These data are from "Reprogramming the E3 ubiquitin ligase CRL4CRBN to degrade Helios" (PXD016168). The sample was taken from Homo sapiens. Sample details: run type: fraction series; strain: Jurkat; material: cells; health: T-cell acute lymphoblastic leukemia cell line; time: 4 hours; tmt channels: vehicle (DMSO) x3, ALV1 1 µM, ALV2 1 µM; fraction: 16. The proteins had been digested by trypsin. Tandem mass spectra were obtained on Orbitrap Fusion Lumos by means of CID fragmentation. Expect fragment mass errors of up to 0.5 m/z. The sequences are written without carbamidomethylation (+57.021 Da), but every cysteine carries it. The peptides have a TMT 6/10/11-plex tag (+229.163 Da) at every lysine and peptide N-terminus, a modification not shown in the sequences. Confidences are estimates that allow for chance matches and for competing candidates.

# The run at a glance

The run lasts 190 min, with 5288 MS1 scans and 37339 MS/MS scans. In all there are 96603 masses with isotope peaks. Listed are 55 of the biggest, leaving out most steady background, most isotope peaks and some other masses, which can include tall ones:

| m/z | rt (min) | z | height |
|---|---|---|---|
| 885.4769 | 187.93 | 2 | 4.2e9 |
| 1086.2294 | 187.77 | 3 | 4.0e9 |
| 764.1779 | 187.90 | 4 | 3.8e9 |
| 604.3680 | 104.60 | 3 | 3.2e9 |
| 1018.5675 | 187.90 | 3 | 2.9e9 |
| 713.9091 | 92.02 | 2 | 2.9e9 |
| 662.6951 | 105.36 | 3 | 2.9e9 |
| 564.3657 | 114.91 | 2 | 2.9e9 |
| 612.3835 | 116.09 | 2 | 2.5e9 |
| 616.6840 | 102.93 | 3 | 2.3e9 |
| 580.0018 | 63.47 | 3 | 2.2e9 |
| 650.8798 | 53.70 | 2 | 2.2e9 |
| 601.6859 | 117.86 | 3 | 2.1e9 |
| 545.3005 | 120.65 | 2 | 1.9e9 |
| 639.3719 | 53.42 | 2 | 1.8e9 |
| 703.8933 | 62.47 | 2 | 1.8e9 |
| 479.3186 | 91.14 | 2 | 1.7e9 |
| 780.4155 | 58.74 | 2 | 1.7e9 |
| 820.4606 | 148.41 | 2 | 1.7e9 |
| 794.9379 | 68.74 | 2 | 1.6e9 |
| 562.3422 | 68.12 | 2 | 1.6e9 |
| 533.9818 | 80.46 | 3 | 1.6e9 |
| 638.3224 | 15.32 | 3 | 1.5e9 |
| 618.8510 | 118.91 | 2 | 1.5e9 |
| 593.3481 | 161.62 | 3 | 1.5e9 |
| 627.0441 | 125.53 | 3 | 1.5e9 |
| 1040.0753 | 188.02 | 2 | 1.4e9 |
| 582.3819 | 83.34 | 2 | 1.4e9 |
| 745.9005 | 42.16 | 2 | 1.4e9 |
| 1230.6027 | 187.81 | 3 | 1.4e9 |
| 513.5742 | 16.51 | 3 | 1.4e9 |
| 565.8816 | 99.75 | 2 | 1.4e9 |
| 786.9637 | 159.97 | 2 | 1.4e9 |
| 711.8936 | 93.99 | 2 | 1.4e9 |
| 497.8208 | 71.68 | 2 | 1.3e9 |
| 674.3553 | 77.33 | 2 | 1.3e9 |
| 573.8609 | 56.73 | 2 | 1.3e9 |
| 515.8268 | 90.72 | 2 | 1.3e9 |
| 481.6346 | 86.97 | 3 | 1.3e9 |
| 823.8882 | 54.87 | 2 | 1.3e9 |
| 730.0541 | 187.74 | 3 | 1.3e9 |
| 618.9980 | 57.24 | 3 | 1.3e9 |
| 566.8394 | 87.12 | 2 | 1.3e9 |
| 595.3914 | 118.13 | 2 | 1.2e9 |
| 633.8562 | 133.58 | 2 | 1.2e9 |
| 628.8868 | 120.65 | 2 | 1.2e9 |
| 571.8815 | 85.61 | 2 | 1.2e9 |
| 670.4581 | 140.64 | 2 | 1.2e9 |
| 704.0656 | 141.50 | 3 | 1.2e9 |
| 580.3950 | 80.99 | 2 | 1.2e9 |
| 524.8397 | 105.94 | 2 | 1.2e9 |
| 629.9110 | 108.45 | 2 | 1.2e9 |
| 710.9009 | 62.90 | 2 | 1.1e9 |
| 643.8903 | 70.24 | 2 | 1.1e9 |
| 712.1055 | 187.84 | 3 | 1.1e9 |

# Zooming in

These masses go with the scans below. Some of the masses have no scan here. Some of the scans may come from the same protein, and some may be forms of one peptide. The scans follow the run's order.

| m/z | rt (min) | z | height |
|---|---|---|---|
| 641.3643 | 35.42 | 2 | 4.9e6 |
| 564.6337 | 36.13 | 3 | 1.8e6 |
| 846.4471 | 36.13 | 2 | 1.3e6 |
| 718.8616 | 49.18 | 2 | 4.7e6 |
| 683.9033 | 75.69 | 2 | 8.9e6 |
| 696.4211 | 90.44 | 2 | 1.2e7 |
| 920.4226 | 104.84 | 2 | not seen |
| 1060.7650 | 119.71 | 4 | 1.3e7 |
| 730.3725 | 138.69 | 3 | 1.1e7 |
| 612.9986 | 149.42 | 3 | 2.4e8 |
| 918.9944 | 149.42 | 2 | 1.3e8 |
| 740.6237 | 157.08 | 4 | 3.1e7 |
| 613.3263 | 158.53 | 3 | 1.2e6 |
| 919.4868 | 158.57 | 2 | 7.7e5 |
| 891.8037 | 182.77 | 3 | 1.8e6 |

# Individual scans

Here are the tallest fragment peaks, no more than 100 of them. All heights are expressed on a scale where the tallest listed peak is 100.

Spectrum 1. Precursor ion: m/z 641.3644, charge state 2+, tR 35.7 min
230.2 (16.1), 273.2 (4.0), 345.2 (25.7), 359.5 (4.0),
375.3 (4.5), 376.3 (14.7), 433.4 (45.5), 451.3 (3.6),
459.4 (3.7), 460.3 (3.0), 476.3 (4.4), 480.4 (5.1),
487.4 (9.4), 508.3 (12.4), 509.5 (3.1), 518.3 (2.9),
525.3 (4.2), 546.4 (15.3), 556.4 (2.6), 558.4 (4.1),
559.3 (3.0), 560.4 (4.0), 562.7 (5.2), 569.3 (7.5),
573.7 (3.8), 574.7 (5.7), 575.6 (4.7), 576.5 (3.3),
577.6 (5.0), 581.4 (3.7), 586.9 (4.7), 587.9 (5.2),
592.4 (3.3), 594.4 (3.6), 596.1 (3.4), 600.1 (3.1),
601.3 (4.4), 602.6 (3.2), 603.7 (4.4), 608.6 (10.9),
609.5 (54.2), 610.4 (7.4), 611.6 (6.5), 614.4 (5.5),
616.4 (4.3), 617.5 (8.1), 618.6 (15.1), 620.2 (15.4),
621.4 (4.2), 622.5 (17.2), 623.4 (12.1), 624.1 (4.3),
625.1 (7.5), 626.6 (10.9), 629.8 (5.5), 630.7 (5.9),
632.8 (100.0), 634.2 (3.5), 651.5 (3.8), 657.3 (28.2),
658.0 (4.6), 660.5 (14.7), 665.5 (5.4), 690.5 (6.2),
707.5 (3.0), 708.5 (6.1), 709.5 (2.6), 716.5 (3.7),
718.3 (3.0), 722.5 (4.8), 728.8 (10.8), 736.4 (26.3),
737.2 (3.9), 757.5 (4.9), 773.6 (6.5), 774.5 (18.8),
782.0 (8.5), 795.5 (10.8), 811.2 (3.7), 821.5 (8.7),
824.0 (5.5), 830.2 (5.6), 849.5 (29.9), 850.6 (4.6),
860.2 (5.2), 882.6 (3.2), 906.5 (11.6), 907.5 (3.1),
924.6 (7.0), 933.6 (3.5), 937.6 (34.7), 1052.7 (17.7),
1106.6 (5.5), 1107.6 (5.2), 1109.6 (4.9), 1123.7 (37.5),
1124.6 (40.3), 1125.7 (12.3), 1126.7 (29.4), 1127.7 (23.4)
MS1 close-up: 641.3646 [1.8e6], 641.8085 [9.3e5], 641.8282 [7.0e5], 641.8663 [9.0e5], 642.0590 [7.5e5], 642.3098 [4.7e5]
Assignments: 376.3 [y1], 433.4 [y2], 546.4 [y3], 660.5 [y4], 774.5 [y5], 937.6 [y6], 345.2 [b1], 508.3 [b2], 622.5 [b3], 736.4 [b4], 849.5 [b5], 906.5 [b6], 757.5 [y5-NH3], 718.3 [b4-H2O], 480.4 [a2], 594.4 [a3], 821.5 [a5], 632.8 [precursor-H2O^2+], 509.5 [b2 isotope], 737.2 [b4 isotope], 850.6 [b5 isotope], 907.5 [b6 isotope]
Proposed peptide: DYNNIGK
Posterior probability: 99%
Protein: Protein strawberry notch homolog 1 (SBNO1, A3KN83)

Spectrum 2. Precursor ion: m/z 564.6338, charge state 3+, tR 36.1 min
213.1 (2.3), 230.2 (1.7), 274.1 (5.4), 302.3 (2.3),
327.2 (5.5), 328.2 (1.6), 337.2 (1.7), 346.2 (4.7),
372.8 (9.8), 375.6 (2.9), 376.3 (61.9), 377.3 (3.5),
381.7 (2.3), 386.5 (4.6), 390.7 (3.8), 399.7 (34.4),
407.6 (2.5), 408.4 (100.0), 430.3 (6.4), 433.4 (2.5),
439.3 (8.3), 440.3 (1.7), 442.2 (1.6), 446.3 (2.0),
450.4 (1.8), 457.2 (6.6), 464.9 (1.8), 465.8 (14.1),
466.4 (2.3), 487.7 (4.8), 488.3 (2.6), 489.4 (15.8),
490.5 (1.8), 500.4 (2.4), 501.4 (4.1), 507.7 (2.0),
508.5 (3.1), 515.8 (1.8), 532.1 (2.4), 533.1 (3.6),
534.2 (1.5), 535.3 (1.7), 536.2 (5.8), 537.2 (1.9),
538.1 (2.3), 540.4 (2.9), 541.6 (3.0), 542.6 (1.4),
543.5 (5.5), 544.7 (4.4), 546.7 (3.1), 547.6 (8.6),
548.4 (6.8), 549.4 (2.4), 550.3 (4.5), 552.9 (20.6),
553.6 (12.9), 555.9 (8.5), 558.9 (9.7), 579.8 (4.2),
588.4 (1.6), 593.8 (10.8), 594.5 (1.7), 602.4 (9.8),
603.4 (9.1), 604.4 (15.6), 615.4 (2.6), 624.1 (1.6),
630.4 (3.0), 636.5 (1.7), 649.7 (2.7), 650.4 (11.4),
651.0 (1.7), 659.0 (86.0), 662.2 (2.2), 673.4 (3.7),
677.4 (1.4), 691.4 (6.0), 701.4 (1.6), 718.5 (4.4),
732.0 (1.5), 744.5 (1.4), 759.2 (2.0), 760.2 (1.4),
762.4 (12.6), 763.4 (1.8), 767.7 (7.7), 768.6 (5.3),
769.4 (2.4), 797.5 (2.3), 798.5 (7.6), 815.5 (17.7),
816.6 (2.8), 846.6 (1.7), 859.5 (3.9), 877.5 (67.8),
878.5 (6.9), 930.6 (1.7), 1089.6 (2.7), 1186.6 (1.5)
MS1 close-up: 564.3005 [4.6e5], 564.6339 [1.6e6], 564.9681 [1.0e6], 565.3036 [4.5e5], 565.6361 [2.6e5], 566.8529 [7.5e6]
Assignments: 376.3 [y1], 489.4 [y2], 603.4 [y3], 718.5 [y4], 815.5 [y5], 408.4 [y5^2+], 930.6 [y6], 465.8 [y6^2+], 501.4 [y7^2+], 604.4 [b4], 691.4 [b5], 762.4 [b6], 381.7 [b6^2+], 877.5 [b7], 439.3 [b7^2+], 1089.6 [b9], 602.4 [b10^2+], 659.0 [b11^2+], 797.5 [y5-H2O], 798.5 [y5-NH3], 372.8 [b6-H2O^2+], 593.8 [b10-H2O^2+ or b10-NH3^2+], 558.9 [precursor-H2O^3+], 377.3 [y1 isotope], 490.5 [y2 isotope], 763.4 [b6 isotope], 816.6 [y5 isotope], 878.5 [b7 isotope]
Proposed peptide: TDSASADPDNLK
Posterior probability: 99%
Protein: Serine/threonine-protein kinase SMG1 (SMG1, Q96Q15)

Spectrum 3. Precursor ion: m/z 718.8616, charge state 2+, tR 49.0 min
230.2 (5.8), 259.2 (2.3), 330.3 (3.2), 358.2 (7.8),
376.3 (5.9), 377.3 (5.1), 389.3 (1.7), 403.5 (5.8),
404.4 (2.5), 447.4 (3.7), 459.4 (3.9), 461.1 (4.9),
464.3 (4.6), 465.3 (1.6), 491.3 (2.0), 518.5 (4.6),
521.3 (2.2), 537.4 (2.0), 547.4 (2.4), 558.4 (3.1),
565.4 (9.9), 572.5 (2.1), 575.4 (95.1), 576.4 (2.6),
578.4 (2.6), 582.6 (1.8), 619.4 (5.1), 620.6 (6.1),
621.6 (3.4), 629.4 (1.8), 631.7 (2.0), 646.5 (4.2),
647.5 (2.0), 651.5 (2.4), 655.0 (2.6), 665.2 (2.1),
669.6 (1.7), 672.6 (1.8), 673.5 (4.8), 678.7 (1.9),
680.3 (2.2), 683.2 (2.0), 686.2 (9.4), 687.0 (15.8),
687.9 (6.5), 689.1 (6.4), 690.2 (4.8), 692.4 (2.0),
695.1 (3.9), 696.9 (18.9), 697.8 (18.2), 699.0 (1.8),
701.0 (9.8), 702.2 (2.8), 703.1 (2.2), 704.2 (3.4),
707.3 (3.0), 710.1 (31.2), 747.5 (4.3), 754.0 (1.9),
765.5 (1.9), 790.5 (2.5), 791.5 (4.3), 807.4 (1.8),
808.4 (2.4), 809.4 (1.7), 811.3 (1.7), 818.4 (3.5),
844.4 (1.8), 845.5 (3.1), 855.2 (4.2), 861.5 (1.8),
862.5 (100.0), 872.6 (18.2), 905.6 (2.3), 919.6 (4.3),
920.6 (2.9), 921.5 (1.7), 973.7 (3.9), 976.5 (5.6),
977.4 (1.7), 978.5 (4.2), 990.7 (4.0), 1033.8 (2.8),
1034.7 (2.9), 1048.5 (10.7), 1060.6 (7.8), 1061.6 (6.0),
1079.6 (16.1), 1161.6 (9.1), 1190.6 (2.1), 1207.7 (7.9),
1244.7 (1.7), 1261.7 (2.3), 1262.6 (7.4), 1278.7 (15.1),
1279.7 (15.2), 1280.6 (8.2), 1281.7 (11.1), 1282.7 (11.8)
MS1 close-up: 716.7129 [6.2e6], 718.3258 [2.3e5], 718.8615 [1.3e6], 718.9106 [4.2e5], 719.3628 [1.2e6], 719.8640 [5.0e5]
Assignments: 389.3 [y3], 575.4 [y4], 818.4 [y6], 978.5 [y7], 1079.6 [y8], 358.2 [b1], 459.4 [b2], 619.4 [b3], 747.5 [b4], 862.5 [b5], 1048.5 [b6], 1161.6 [b7], 1262.6 [b8], 259.2 [y2-NH3], 558.4 [y4-NH3], 844.4 [b5-H2O], 845.5 [b5-NH3], 1244.7 [b8-H2O], 330.3 [a1], 710.1 [precursor-H2O^2+], 576.4 [y4 isotope]
Proposed peptide: QTCQDWLTR
Posterior probability: 99%
Protein: Serine/threonine-protein kinase SMG1 (SMG1, Q96Q15)

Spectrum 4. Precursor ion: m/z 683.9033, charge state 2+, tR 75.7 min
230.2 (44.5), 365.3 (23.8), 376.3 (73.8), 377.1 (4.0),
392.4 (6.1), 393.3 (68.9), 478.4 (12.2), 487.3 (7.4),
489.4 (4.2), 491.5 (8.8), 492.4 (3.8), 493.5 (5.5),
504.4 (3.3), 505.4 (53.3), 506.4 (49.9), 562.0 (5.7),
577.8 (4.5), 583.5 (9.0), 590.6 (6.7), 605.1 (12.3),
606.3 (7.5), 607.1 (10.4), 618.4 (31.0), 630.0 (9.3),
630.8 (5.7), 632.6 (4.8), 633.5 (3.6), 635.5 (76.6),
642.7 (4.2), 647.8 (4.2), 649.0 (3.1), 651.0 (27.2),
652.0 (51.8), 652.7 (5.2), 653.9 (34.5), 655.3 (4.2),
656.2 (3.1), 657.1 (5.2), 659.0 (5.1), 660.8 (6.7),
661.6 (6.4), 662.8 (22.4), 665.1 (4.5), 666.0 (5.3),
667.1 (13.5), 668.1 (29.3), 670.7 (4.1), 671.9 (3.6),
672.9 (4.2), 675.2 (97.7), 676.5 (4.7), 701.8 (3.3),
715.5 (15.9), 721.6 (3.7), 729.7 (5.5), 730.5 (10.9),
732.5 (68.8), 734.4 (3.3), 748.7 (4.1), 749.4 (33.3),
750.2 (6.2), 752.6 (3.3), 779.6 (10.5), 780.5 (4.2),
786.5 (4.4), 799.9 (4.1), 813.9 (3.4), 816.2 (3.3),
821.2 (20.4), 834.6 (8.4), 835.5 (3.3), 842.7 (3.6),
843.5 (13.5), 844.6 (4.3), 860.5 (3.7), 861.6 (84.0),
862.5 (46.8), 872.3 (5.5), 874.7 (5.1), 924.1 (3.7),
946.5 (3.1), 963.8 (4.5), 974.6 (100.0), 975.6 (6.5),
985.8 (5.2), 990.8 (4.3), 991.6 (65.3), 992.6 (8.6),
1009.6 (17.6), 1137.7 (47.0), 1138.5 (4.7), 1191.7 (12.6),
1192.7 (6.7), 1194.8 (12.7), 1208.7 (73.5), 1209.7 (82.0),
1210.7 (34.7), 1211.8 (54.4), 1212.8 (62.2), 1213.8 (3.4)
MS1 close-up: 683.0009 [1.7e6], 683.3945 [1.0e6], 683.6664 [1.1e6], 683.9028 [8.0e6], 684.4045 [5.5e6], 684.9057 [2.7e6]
Assignments: 376.3 [y1], 505.4 [y2], 618.4 [y3], 732.5 [y4], 861.6 [y5], 974.6 [y6], 393.3 [b1], 635.5 [b3], 749.4 [b4], 991.6 [b6], 487.3 [y2-H2O], 715.5 [y4-NH3], 843.5 [y5-H2O], 365.3 [a1], 478.4 [a2], 834.6 [a5], 675.2 [precursor-H2O^2+], 750.2 [b4 isotope], 975.6 [y6 isotope], 992.6 [b6 isotope]
Proposed peptide: YLENLEK
Posterior probability: 45%
Next best: YIENLEK (confidence 35%); YLENIEK (confidence 20%)
Protein: Serine/threonine-protein kinase SMG1 (SMG1, Q96Q15) (or a close relative)

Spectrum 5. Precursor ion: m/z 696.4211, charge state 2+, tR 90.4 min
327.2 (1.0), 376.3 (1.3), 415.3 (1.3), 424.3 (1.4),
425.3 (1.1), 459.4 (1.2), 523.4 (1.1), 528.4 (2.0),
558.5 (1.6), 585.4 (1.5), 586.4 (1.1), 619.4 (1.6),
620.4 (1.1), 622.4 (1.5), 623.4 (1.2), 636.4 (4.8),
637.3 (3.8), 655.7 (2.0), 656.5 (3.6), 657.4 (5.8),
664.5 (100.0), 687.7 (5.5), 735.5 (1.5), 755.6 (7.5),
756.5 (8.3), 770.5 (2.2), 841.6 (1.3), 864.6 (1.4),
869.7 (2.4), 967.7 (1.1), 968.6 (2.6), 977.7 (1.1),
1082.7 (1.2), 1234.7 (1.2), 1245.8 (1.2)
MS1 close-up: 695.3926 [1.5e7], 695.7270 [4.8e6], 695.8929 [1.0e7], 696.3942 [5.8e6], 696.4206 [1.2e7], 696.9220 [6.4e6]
Assignments: 376.3 [y1], 523.4 [y2], 622.4 [y3], 657.4 [b4], 770.5 [b5], 869.7 [b6], 687.7 [precursor-H2O^2+]
Proposed peptide: NALEIVM(ox)K
Posterior probability: 90%
Protein: Protein strawberry notch homolog 1 (SBNO1, A3KN83)

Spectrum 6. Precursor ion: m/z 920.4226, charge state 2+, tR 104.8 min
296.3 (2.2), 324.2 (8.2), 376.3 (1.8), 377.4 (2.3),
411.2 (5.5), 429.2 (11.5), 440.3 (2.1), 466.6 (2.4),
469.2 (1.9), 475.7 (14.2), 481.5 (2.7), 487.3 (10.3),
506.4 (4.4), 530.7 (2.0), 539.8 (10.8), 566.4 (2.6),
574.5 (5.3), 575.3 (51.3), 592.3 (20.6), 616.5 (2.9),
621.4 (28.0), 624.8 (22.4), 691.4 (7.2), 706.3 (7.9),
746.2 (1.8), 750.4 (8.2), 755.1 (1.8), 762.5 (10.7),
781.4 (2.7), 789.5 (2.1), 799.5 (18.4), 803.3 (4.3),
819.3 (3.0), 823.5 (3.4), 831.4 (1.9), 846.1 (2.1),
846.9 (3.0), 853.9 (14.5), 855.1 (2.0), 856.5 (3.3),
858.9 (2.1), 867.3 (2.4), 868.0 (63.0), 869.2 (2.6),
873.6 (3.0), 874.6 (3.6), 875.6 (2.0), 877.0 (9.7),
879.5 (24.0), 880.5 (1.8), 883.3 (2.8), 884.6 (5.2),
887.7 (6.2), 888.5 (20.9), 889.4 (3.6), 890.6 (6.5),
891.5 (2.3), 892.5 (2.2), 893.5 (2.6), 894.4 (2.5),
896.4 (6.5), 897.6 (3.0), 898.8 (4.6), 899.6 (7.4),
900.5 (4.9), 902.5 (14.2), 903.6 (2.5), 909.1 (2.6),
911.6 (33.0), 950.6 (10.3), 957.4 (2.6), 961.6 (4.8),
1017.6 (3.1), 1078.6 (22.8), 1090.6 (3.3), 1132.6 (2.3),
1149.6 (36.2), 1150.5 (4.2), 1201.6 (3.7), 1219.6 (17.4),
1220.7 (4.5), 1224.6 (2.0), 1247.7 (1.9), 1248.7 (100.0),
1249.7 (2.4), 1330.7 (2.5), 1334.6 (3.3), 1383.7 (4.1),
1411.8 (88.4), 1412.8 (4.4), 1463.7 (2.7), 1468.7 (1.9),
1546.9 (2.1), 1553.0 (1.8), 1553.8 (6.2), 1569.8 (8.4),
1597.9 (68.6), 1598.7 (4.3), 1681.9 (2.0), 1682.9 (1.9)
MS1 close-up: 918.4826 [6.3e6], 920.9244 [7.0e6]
Assignments: 429.2 [y3], 592.3 [y4], 691.4 [y5], 762.5 [y6], 890.6 [y7], 961.6 [y8], 481.5 [y8^2+], 1090.6 [y9], 1219.6 [y10], 1334.6 [y11], 1463.7 [y12], 377.4 [b1], 506.4 [b2], 621.4 [b3], 750.4 [b4], 879.5 [b5], 950.6 [b6], 1078.6 [b7], 1149.6 [b8], 1248.7 [b9], 1411.8 [b10], 1597.9 [b11], 868.0 [b12^2+], 411.2 [y3-H2O], 575.3 [y4-NH3], 873.6 [y7-NH3], 1201.6 [y10-H2O], 1132.6 [b8-NH3], 1383.7 [a10], 1569.8 [a11], 911.6 [precursor-H2O^2+], 880.5 [b5 isotope], 891.5 [y7 isotope], 1150.5 [b8 isotope], 1249.7 [b9 isotope], 1412.8 [b10 isotope], 1598.7 [b11 isotope]
Proposed peptide: FEDEEAQAVYWHS
Posterior probability: 99%
Protein: Threonine--tRNA ligase 1, cytoplasmic (TARS1, P26639)

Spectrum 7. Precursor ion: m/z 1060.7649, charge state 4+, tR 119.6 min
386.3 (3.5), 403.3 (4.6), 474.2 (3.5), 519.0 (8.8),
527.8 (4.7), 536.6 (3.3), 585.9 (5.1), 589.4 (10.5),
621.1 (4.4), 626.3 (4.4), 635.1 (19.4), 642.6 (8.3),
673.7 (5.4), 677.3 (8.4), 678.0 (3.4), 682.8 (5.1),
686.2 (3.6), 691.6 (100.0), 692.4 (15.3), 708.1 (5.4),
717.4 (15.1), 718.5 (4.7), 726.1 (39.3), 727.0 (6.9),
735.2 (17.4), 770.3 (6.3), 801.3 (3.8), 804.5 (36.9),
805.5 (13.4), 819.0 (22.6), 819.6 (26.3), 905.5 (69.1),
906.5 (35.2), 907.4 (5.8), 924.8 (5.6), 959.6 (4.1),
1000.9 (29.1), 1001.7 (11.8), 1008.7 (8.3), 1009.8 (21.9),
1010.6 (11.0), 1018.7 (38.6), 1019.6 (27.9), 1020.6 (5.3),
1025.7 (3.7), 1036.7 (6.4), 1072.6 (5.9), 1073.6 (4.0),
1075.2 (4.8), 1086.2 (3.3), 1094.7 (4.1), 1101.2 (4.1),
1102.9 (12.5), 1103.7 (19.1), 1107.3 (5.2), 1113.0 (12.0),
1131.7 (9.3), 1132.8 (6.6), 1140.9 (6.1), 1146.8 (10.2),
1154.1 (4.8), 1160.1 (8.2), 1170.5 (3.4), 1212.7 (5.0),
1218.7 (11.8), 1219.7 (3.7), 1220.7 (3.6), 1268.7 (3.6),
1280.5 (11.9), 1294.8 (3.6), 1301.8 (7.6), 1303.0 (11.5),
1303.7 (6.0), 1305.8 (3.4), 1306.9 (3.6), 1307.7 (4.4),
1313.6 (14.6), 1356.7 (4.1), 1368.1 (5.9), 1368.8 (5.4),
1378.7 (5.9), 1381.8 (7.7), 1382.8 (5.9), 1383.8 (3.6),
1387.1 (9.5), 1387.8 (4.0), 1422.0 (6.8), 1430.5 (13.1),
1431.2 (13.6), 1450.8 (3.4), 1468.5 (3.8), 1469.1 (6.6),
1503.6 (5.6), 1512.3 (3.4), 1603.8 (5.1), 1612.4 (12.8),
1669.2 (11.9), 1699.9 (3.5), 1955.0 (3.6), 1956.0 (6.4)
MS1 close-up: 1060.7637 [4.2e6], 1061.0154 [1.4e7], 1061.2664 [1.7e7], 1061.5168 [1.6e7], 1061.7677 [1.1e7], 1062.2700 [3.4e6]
Assignments: 403.3 [y3], 474.2 [y4], 589.4 [y5], 717.4 [y6], 905.5 [y8], 1131.7 [y10], 1218.7 [y11], 1305.8 [y12], 1303.0 [y25^2+], 1387.1 [y27^2+], 1430.5 [y28^2+], 1072.6 [b7], 1268.7 [b9], 635.1 [b9^2+], 1381.8 [b10], 691.6 [b10^2+], 735.2 [b11^2+], 1468.5 [b26^2+], 1603.8 [y15-NH3], 642.6 [b10-H3PO4^2+], 1450.8 [b11-H2O], 726.1 [b11-H2O^2+], 804.5 [y7 or b5], 1102.9 [b19^2+ or y21^2+], 718.5 [y6 isotope], 906.5 [y8 isotope], 1073.6 [b7 isotope], 1132.8 [y10 isotope], 1219.7 [y11 isotope], 1382.8 [b10 isotope]
Proposed peptide: RPSFSST(ph)PVISPAPNSTPANSNTNSNSSLITSQDAVER
Posterior probability: 45%
Next best: RPSFSS(ph)TPVISPAPNSTPANSNTNSNSSLITSQDAVER (confidence 25%); RPSFS(ph)STPVISPAPNSTPANSNTNSNSSLITSQDAVER (confidence 20%); RPS(ph)FSSTPVISPAPNSTPANSNTNSNSSLITSQDAVER (confidence 10%)
Protein: Protein strawberry notch homolog 1 (SBNO1, A3KN83)

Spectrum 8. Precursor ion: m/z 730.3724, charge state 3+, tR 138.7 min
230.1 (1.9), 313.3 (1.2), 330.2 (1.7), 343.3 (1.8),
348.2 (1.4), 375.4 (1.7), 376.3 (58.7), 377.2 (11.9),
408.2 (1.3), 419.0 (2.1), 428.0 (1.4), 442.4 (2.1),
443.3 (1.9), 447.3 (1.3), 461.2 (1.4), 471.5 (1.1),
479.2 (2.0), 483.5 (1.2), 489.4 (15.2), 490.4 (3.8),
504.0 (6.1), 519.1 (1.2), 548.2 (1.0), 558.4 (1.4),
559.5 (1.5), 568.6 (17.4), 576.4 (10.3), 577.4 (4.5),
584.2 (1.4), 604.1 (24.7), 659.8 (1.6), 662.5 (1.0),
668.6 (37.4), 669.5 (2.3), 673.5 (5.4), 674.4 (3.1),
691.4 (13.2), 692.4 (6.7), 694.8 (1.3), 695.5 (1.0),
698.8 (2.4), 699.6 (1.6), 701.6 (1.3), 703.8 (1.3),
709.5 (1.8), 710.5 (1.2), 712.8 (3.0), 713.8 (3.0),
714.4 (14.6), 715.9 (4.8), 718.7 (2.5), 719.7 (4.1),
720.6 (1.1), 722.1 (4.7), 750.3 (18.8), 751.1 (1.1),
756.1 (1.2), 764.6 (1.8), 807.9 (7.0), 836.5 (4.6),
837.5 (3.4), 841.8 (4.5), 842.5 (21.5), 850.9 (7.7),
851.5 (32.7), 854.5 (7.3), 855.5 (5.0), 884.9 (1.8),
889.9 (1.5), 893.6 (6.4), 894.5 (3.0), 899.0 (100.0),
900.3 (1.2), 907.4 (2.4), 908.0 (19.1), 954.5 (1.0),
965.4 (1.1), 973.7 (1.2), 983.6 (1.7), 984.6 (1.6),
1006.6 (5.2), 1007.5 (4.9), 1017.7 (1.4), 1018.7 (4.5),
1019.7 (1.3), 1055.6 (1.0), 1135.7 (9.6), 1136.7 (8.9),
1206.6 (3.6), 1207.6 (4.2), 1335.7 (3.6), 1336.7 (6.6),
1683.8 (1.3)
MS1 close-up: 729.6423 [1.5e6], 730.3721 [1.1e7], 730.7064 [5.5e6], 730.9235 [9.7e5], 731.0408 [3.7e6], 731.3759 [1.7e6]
Assignments: 376.3 [y1], 489.4 [y2], 576.4 [y3], 691.4 [y4], 854.5 [y5], 893.6 [b5], 1006.6 [b6], 1135.7 [b7], 568.6 [b7^2+], 1206.6 [b8], 604.1 [b8^2+], 1335.7 [b9], 668.6 [b9^2+], 750.3 [b10^2+], 850.9 [b12^2+], 673.5 [y4-H2O], 836.5 [y5-H2O], 841.8 [b12-H2O^2+], 377.2 [y1 isotope], 490.4 [y2 isotope], 577.4 [y3 isotope], 692.4 [y4 isotope], 855.5 [y5 isotope], 894.5 [b5 isotope]
Proposed peptide: QQYDELEAEYDSLK
Posterior probability: 99%
Protein: Protein bicaudal D homolog 1 (BICD1, Q96G01)

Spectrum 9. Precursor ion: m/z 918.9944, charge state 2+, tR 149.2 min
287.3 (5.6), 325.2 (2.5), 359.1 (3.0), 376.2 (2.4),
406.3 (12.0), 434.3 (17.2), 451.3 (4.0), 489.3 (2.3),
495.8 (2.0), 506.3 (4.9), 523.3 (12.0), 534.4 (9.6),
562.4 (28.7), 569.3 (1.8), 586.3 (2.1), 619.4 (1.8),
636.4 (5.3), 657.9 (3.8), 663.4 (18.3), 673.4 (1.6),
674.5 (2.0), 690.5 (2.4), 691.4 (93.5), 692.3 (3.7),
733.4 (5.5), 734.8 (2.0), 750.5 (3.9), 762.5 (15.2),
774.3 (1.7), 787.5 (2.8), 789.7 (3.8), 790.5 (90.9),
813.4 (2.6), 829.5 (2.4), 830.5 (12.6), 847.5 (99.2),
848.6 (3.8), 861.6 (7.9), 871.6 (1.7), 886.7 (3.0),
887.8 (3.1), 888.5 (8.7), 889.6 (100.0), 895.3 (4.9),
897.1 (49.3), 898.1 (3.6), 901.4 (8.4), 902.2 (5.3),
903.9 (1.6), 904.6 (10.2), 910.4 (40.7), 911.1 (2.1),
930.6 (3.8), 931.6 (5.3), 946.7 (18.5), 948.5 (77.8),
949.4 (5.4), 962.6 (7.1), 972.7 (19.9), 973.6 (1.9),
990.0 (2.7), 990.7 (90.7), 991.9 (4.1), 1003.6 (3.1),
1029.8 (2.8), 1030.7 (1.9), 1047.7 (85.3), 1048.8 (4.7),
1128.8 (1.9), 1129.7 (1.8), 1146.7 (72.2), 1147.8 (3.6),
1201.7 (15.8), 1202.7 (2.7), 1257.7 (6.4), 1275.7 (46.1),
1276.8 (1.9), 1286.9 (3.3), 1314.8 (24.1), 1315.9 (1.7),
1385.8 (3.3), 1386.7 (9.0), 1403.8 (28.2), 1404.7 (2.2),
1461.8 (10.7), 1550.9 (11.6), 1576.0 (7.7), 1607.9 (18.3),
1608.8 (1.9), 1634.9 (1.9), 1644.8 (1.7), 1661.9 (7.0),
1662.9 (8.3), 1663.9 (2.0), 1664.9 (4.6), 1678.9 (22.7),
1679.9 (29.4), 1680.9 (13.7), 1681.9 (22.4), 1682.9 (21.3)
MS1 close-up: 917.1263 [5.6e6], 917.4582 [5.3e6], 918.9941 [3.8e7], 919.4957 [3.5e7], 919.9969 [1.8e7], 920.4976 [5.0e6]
Assignments: 376.2 [y3], 523.3 [y4], 636.4 [y5], 750.5 [y6], 847.5 [y7], 948.5 [y8], 1047.7 [y9], 1146.7 [y10], 1275.7 [y11], 1403.8 [y12], 1550.9 [y13], 287.3 [b1], 434.3 [b2], 562.4 [b3], 691.4 [b4], 790.5 [b5], 889.6 [b6], 990.7 [b7], 1201.7 [b9], 1314.8 [b10], 1461.8 [b11], 1576.0 [b12], 1662.9 [b13], 359.1 [y3-NH3], 506.3 [y4-NH3], 619.4 [y5-NH3], 733.4 [y6-NH3], 829.5 [y7-H2O], 830.5 [y7-NH3], 930.6 [y8-H2O], 931.6 [y8-NH3], 1257.7 [y11-H2O], 1385.8 [y12-H2O], 1386.7 [y12-NH3], 673.4 [b4-H2O], 674.5 [b4-NH3], 972.7 [b7-H2O], 406.3 [a2], 534.4 [a3], 663.4 [a4], 762.5 [a5], 861.6 [a6], 962.6 [a7], 1286.9 [a10], 910.4 [precursor-H2O^2+], 692.3 [b4 isotope], 848.6 [y7 isotope], 949.4 [y8 isotope], 1048.8 [y9 isotope], 1147.8 [y10 isotope], 1202.7 [b9 isotope], 1276.8 [y11 isotope], 1315.9 [b10 isotope], 1404.7 [y12 isotope], 1663.9 [b13 isotope]
Proposed peptide: GFQEVVTPNIFNSR
Posterior probability: 99%
Protein: Threonine--tRNA ligase 1, cytoplasmic (TARS1, P26639)

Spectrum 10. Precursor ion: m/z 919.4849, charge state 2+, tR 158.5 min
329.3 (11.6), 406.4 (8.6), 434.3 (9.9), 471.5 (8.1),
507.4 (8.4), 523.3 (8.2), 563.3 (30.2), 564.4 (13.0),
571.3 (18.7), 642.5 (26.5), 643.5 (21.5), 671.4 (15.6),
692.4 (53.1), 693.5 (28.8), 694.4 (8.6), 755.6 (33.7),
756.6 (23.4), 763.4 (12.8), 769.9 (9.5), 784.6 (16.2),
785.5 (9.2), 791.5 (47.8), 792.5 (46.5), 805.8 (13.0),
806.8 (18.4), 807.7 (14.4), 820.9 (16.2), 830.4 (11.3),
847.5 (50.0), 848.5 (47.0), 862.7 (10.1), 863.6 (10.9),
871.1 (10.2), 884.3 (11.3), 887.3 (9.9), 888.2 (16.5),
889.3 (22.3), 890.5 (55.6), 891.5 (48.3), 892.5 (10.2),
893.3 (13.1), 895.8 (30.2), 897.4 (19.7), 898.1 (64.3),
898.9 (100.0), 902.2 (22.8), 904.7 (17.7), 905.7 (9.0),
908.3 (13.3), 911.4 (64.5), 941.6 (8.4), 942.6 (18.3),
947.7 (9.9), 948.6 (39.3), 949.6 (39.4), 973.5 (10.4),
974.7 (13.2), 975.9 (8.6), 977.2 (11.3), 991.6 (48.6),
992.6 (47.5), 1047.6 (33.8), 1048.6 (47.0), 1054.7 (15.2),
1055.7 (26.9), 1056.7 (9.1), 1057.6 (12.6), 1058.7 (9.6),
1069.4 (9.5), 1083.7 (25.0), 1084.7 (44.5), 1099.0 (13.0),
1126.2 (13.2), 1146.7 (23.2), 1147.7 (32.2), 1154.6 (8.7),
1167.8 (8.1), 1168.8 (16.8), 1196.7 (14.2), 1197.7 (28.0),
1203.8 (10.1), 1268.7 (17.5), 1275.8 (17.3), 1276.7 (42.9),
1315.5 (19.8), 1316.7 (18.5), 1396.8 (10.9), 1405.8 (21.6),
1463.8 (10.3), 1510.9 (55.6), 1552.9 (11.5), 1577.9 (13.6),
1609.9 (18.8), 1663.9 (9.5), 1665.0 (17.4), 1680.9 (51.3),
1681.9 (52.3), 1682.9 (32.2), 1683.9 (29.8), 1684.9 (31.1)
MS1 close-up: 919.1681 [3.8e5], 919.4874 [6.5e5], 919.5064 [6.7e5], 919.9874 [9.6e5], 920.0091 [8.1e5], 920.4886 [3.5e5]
Against scan 9, the neutral mass is about 0.98 Da heavier. Recurring here: that scan's b2, y4, y7, y8, y9, y10 and y11.
Assignments: 523.3 [y4], 847.5 [y7], 948.6 [y8], 1047.6 [y9], 1146.7 [y10], 1275.8 [y11], 434.3 [b2], 563.3 [b3], 692.4 [b4], 791.5 [b5], 890.5 [b6], 991.6 [b7], 1663.9 [b13], 973.5 [b7-H2O], 406.4 [a2], 763.4 [a5], 911.4 [precursor-NH3^2+], 564.4 [b3 isotope], 693.5 [b4 isotope]
Proposed peptide: GFQ(deam)EVVTPNIFNSR
Posterior probability: 98%
Protein: Threonine--tRNA ligase 1, cytoplasmic (TARS1, P26639)

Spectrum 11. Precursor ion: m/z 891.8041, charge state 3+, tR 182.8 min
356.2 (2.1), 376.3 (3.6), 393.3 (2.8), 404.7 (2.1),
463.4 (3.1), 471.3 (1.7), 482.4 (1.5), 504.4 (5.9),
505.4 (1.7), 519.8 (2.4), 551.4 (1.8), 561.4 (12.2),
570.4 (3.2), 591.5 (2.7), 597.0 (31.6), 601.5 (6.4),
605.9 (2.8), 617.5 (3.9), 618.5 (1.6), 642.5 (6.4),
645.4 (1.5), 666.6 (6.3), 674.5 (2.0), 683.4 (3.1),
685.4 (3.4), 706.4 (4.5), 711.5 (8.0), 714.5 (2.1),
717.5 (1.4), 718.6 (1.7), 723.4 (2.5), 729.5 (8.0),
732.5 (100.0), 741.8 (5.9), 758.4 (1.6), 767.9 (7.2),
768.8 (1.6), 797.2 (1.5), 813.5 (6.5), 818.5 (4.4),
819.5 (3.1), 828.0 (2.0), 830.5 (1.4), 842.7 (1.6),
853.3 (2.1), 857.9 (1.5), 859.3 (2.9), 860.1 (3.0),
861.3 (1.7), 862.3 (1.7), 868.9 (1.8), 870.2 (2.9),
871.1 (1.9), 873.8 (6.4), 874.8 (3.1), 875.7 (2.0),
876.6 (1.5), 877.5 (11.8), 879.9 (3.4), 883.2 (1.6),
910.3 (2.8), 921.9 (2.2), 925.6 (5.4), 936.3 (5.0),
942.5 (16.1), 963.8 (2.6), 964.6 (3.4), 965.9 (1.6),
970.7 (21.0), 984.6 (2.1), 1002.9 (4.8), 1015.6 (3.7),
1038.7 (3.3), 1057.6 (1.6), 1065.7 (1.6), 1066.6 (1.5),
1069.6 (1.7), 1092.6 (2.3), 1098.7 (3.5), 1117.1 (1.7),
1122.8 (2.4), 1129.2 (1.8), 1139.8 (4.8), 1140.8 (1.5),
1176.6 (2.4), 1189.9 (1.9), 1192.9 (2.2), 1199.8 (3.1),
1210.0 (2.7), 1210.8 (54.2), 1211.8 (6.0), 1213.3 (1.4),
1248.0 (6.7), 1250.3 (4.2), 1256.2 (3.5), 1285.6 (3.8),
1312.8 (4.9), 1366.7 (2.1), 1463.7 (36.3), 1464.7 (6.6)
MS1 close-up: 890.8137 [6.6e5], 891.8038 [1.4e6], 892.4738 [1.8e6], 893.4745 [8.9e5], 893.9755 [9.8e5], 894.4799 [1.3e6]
Assignments: -
Proposed peptide: unidentified

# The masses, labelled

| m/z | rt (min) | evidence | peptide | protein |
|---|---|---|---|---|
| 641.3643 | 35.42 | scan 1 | DYNNIGK | SBNO1 |
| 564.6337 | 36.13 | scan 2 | TDSASADPDNLK | SMG1 |
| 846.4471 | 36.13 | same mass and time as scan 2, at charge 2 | TDSASADPDNLK | SMG1 |
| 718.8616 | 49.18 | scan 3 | QTCQDWLTR | SMG1 |
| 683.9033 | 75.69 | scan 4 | YLENLEK (I or L uncertain) | SMG1 (or a close relative) |
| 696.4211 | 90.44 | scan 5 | NALEIVM(ox)K | SBNO1 |
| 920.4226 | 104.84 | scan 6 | FEDEEAQAVYWHS | TARS1 |
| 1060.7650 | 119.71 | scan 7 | RPSFSST(ph)PVISPAPNSTPANSNTNSNSSLITSQDAVER (site uncertain) | SBNO1 |
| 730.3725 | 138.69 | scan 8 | QQYDELEAEYDSLK | BICD1 |
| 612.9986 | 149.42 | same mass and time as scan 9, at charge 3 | GFQEVVTPNIFNSR | TARS1 |
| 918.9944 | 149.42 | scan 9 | GFQEVVTPNIFNSR | TARS1 |
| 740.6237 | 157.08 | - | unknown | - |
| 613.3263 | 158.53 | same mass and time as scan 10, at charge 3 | GFQ(deam)EVVTPNIFNSR | TARS1 |
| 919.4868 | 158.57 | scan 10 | GFQ(deam)EVVTPNIFNSR | TARS1 |
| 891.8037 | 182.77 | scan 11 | unknown | - |

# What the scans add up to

- Scans 1, 5 and 7: 3 peptides of Protein strawberry notch homolog 1 (SBNO1, A3KN83). These scans cover residues 813-850, 1044-1051 and 1099-1105 of its 1393 residues.
- Scans 2, 3 and 4: 3 peptides of Serine/threonine-protein kinase SMG1 (SMG1, Q96Q15). These scans cover residues 32-43, 986-992 and 1021-1029 of its 3661 residues. 1 of the peptides could also come from a close relative.
- Scans 6, 9 and 10: 2 peptides of Threonine--tRNA ligase 1, cytoplasmic (TARS1, P26639). These scans cover residues 144-156 and 368-381 of its 723 residues.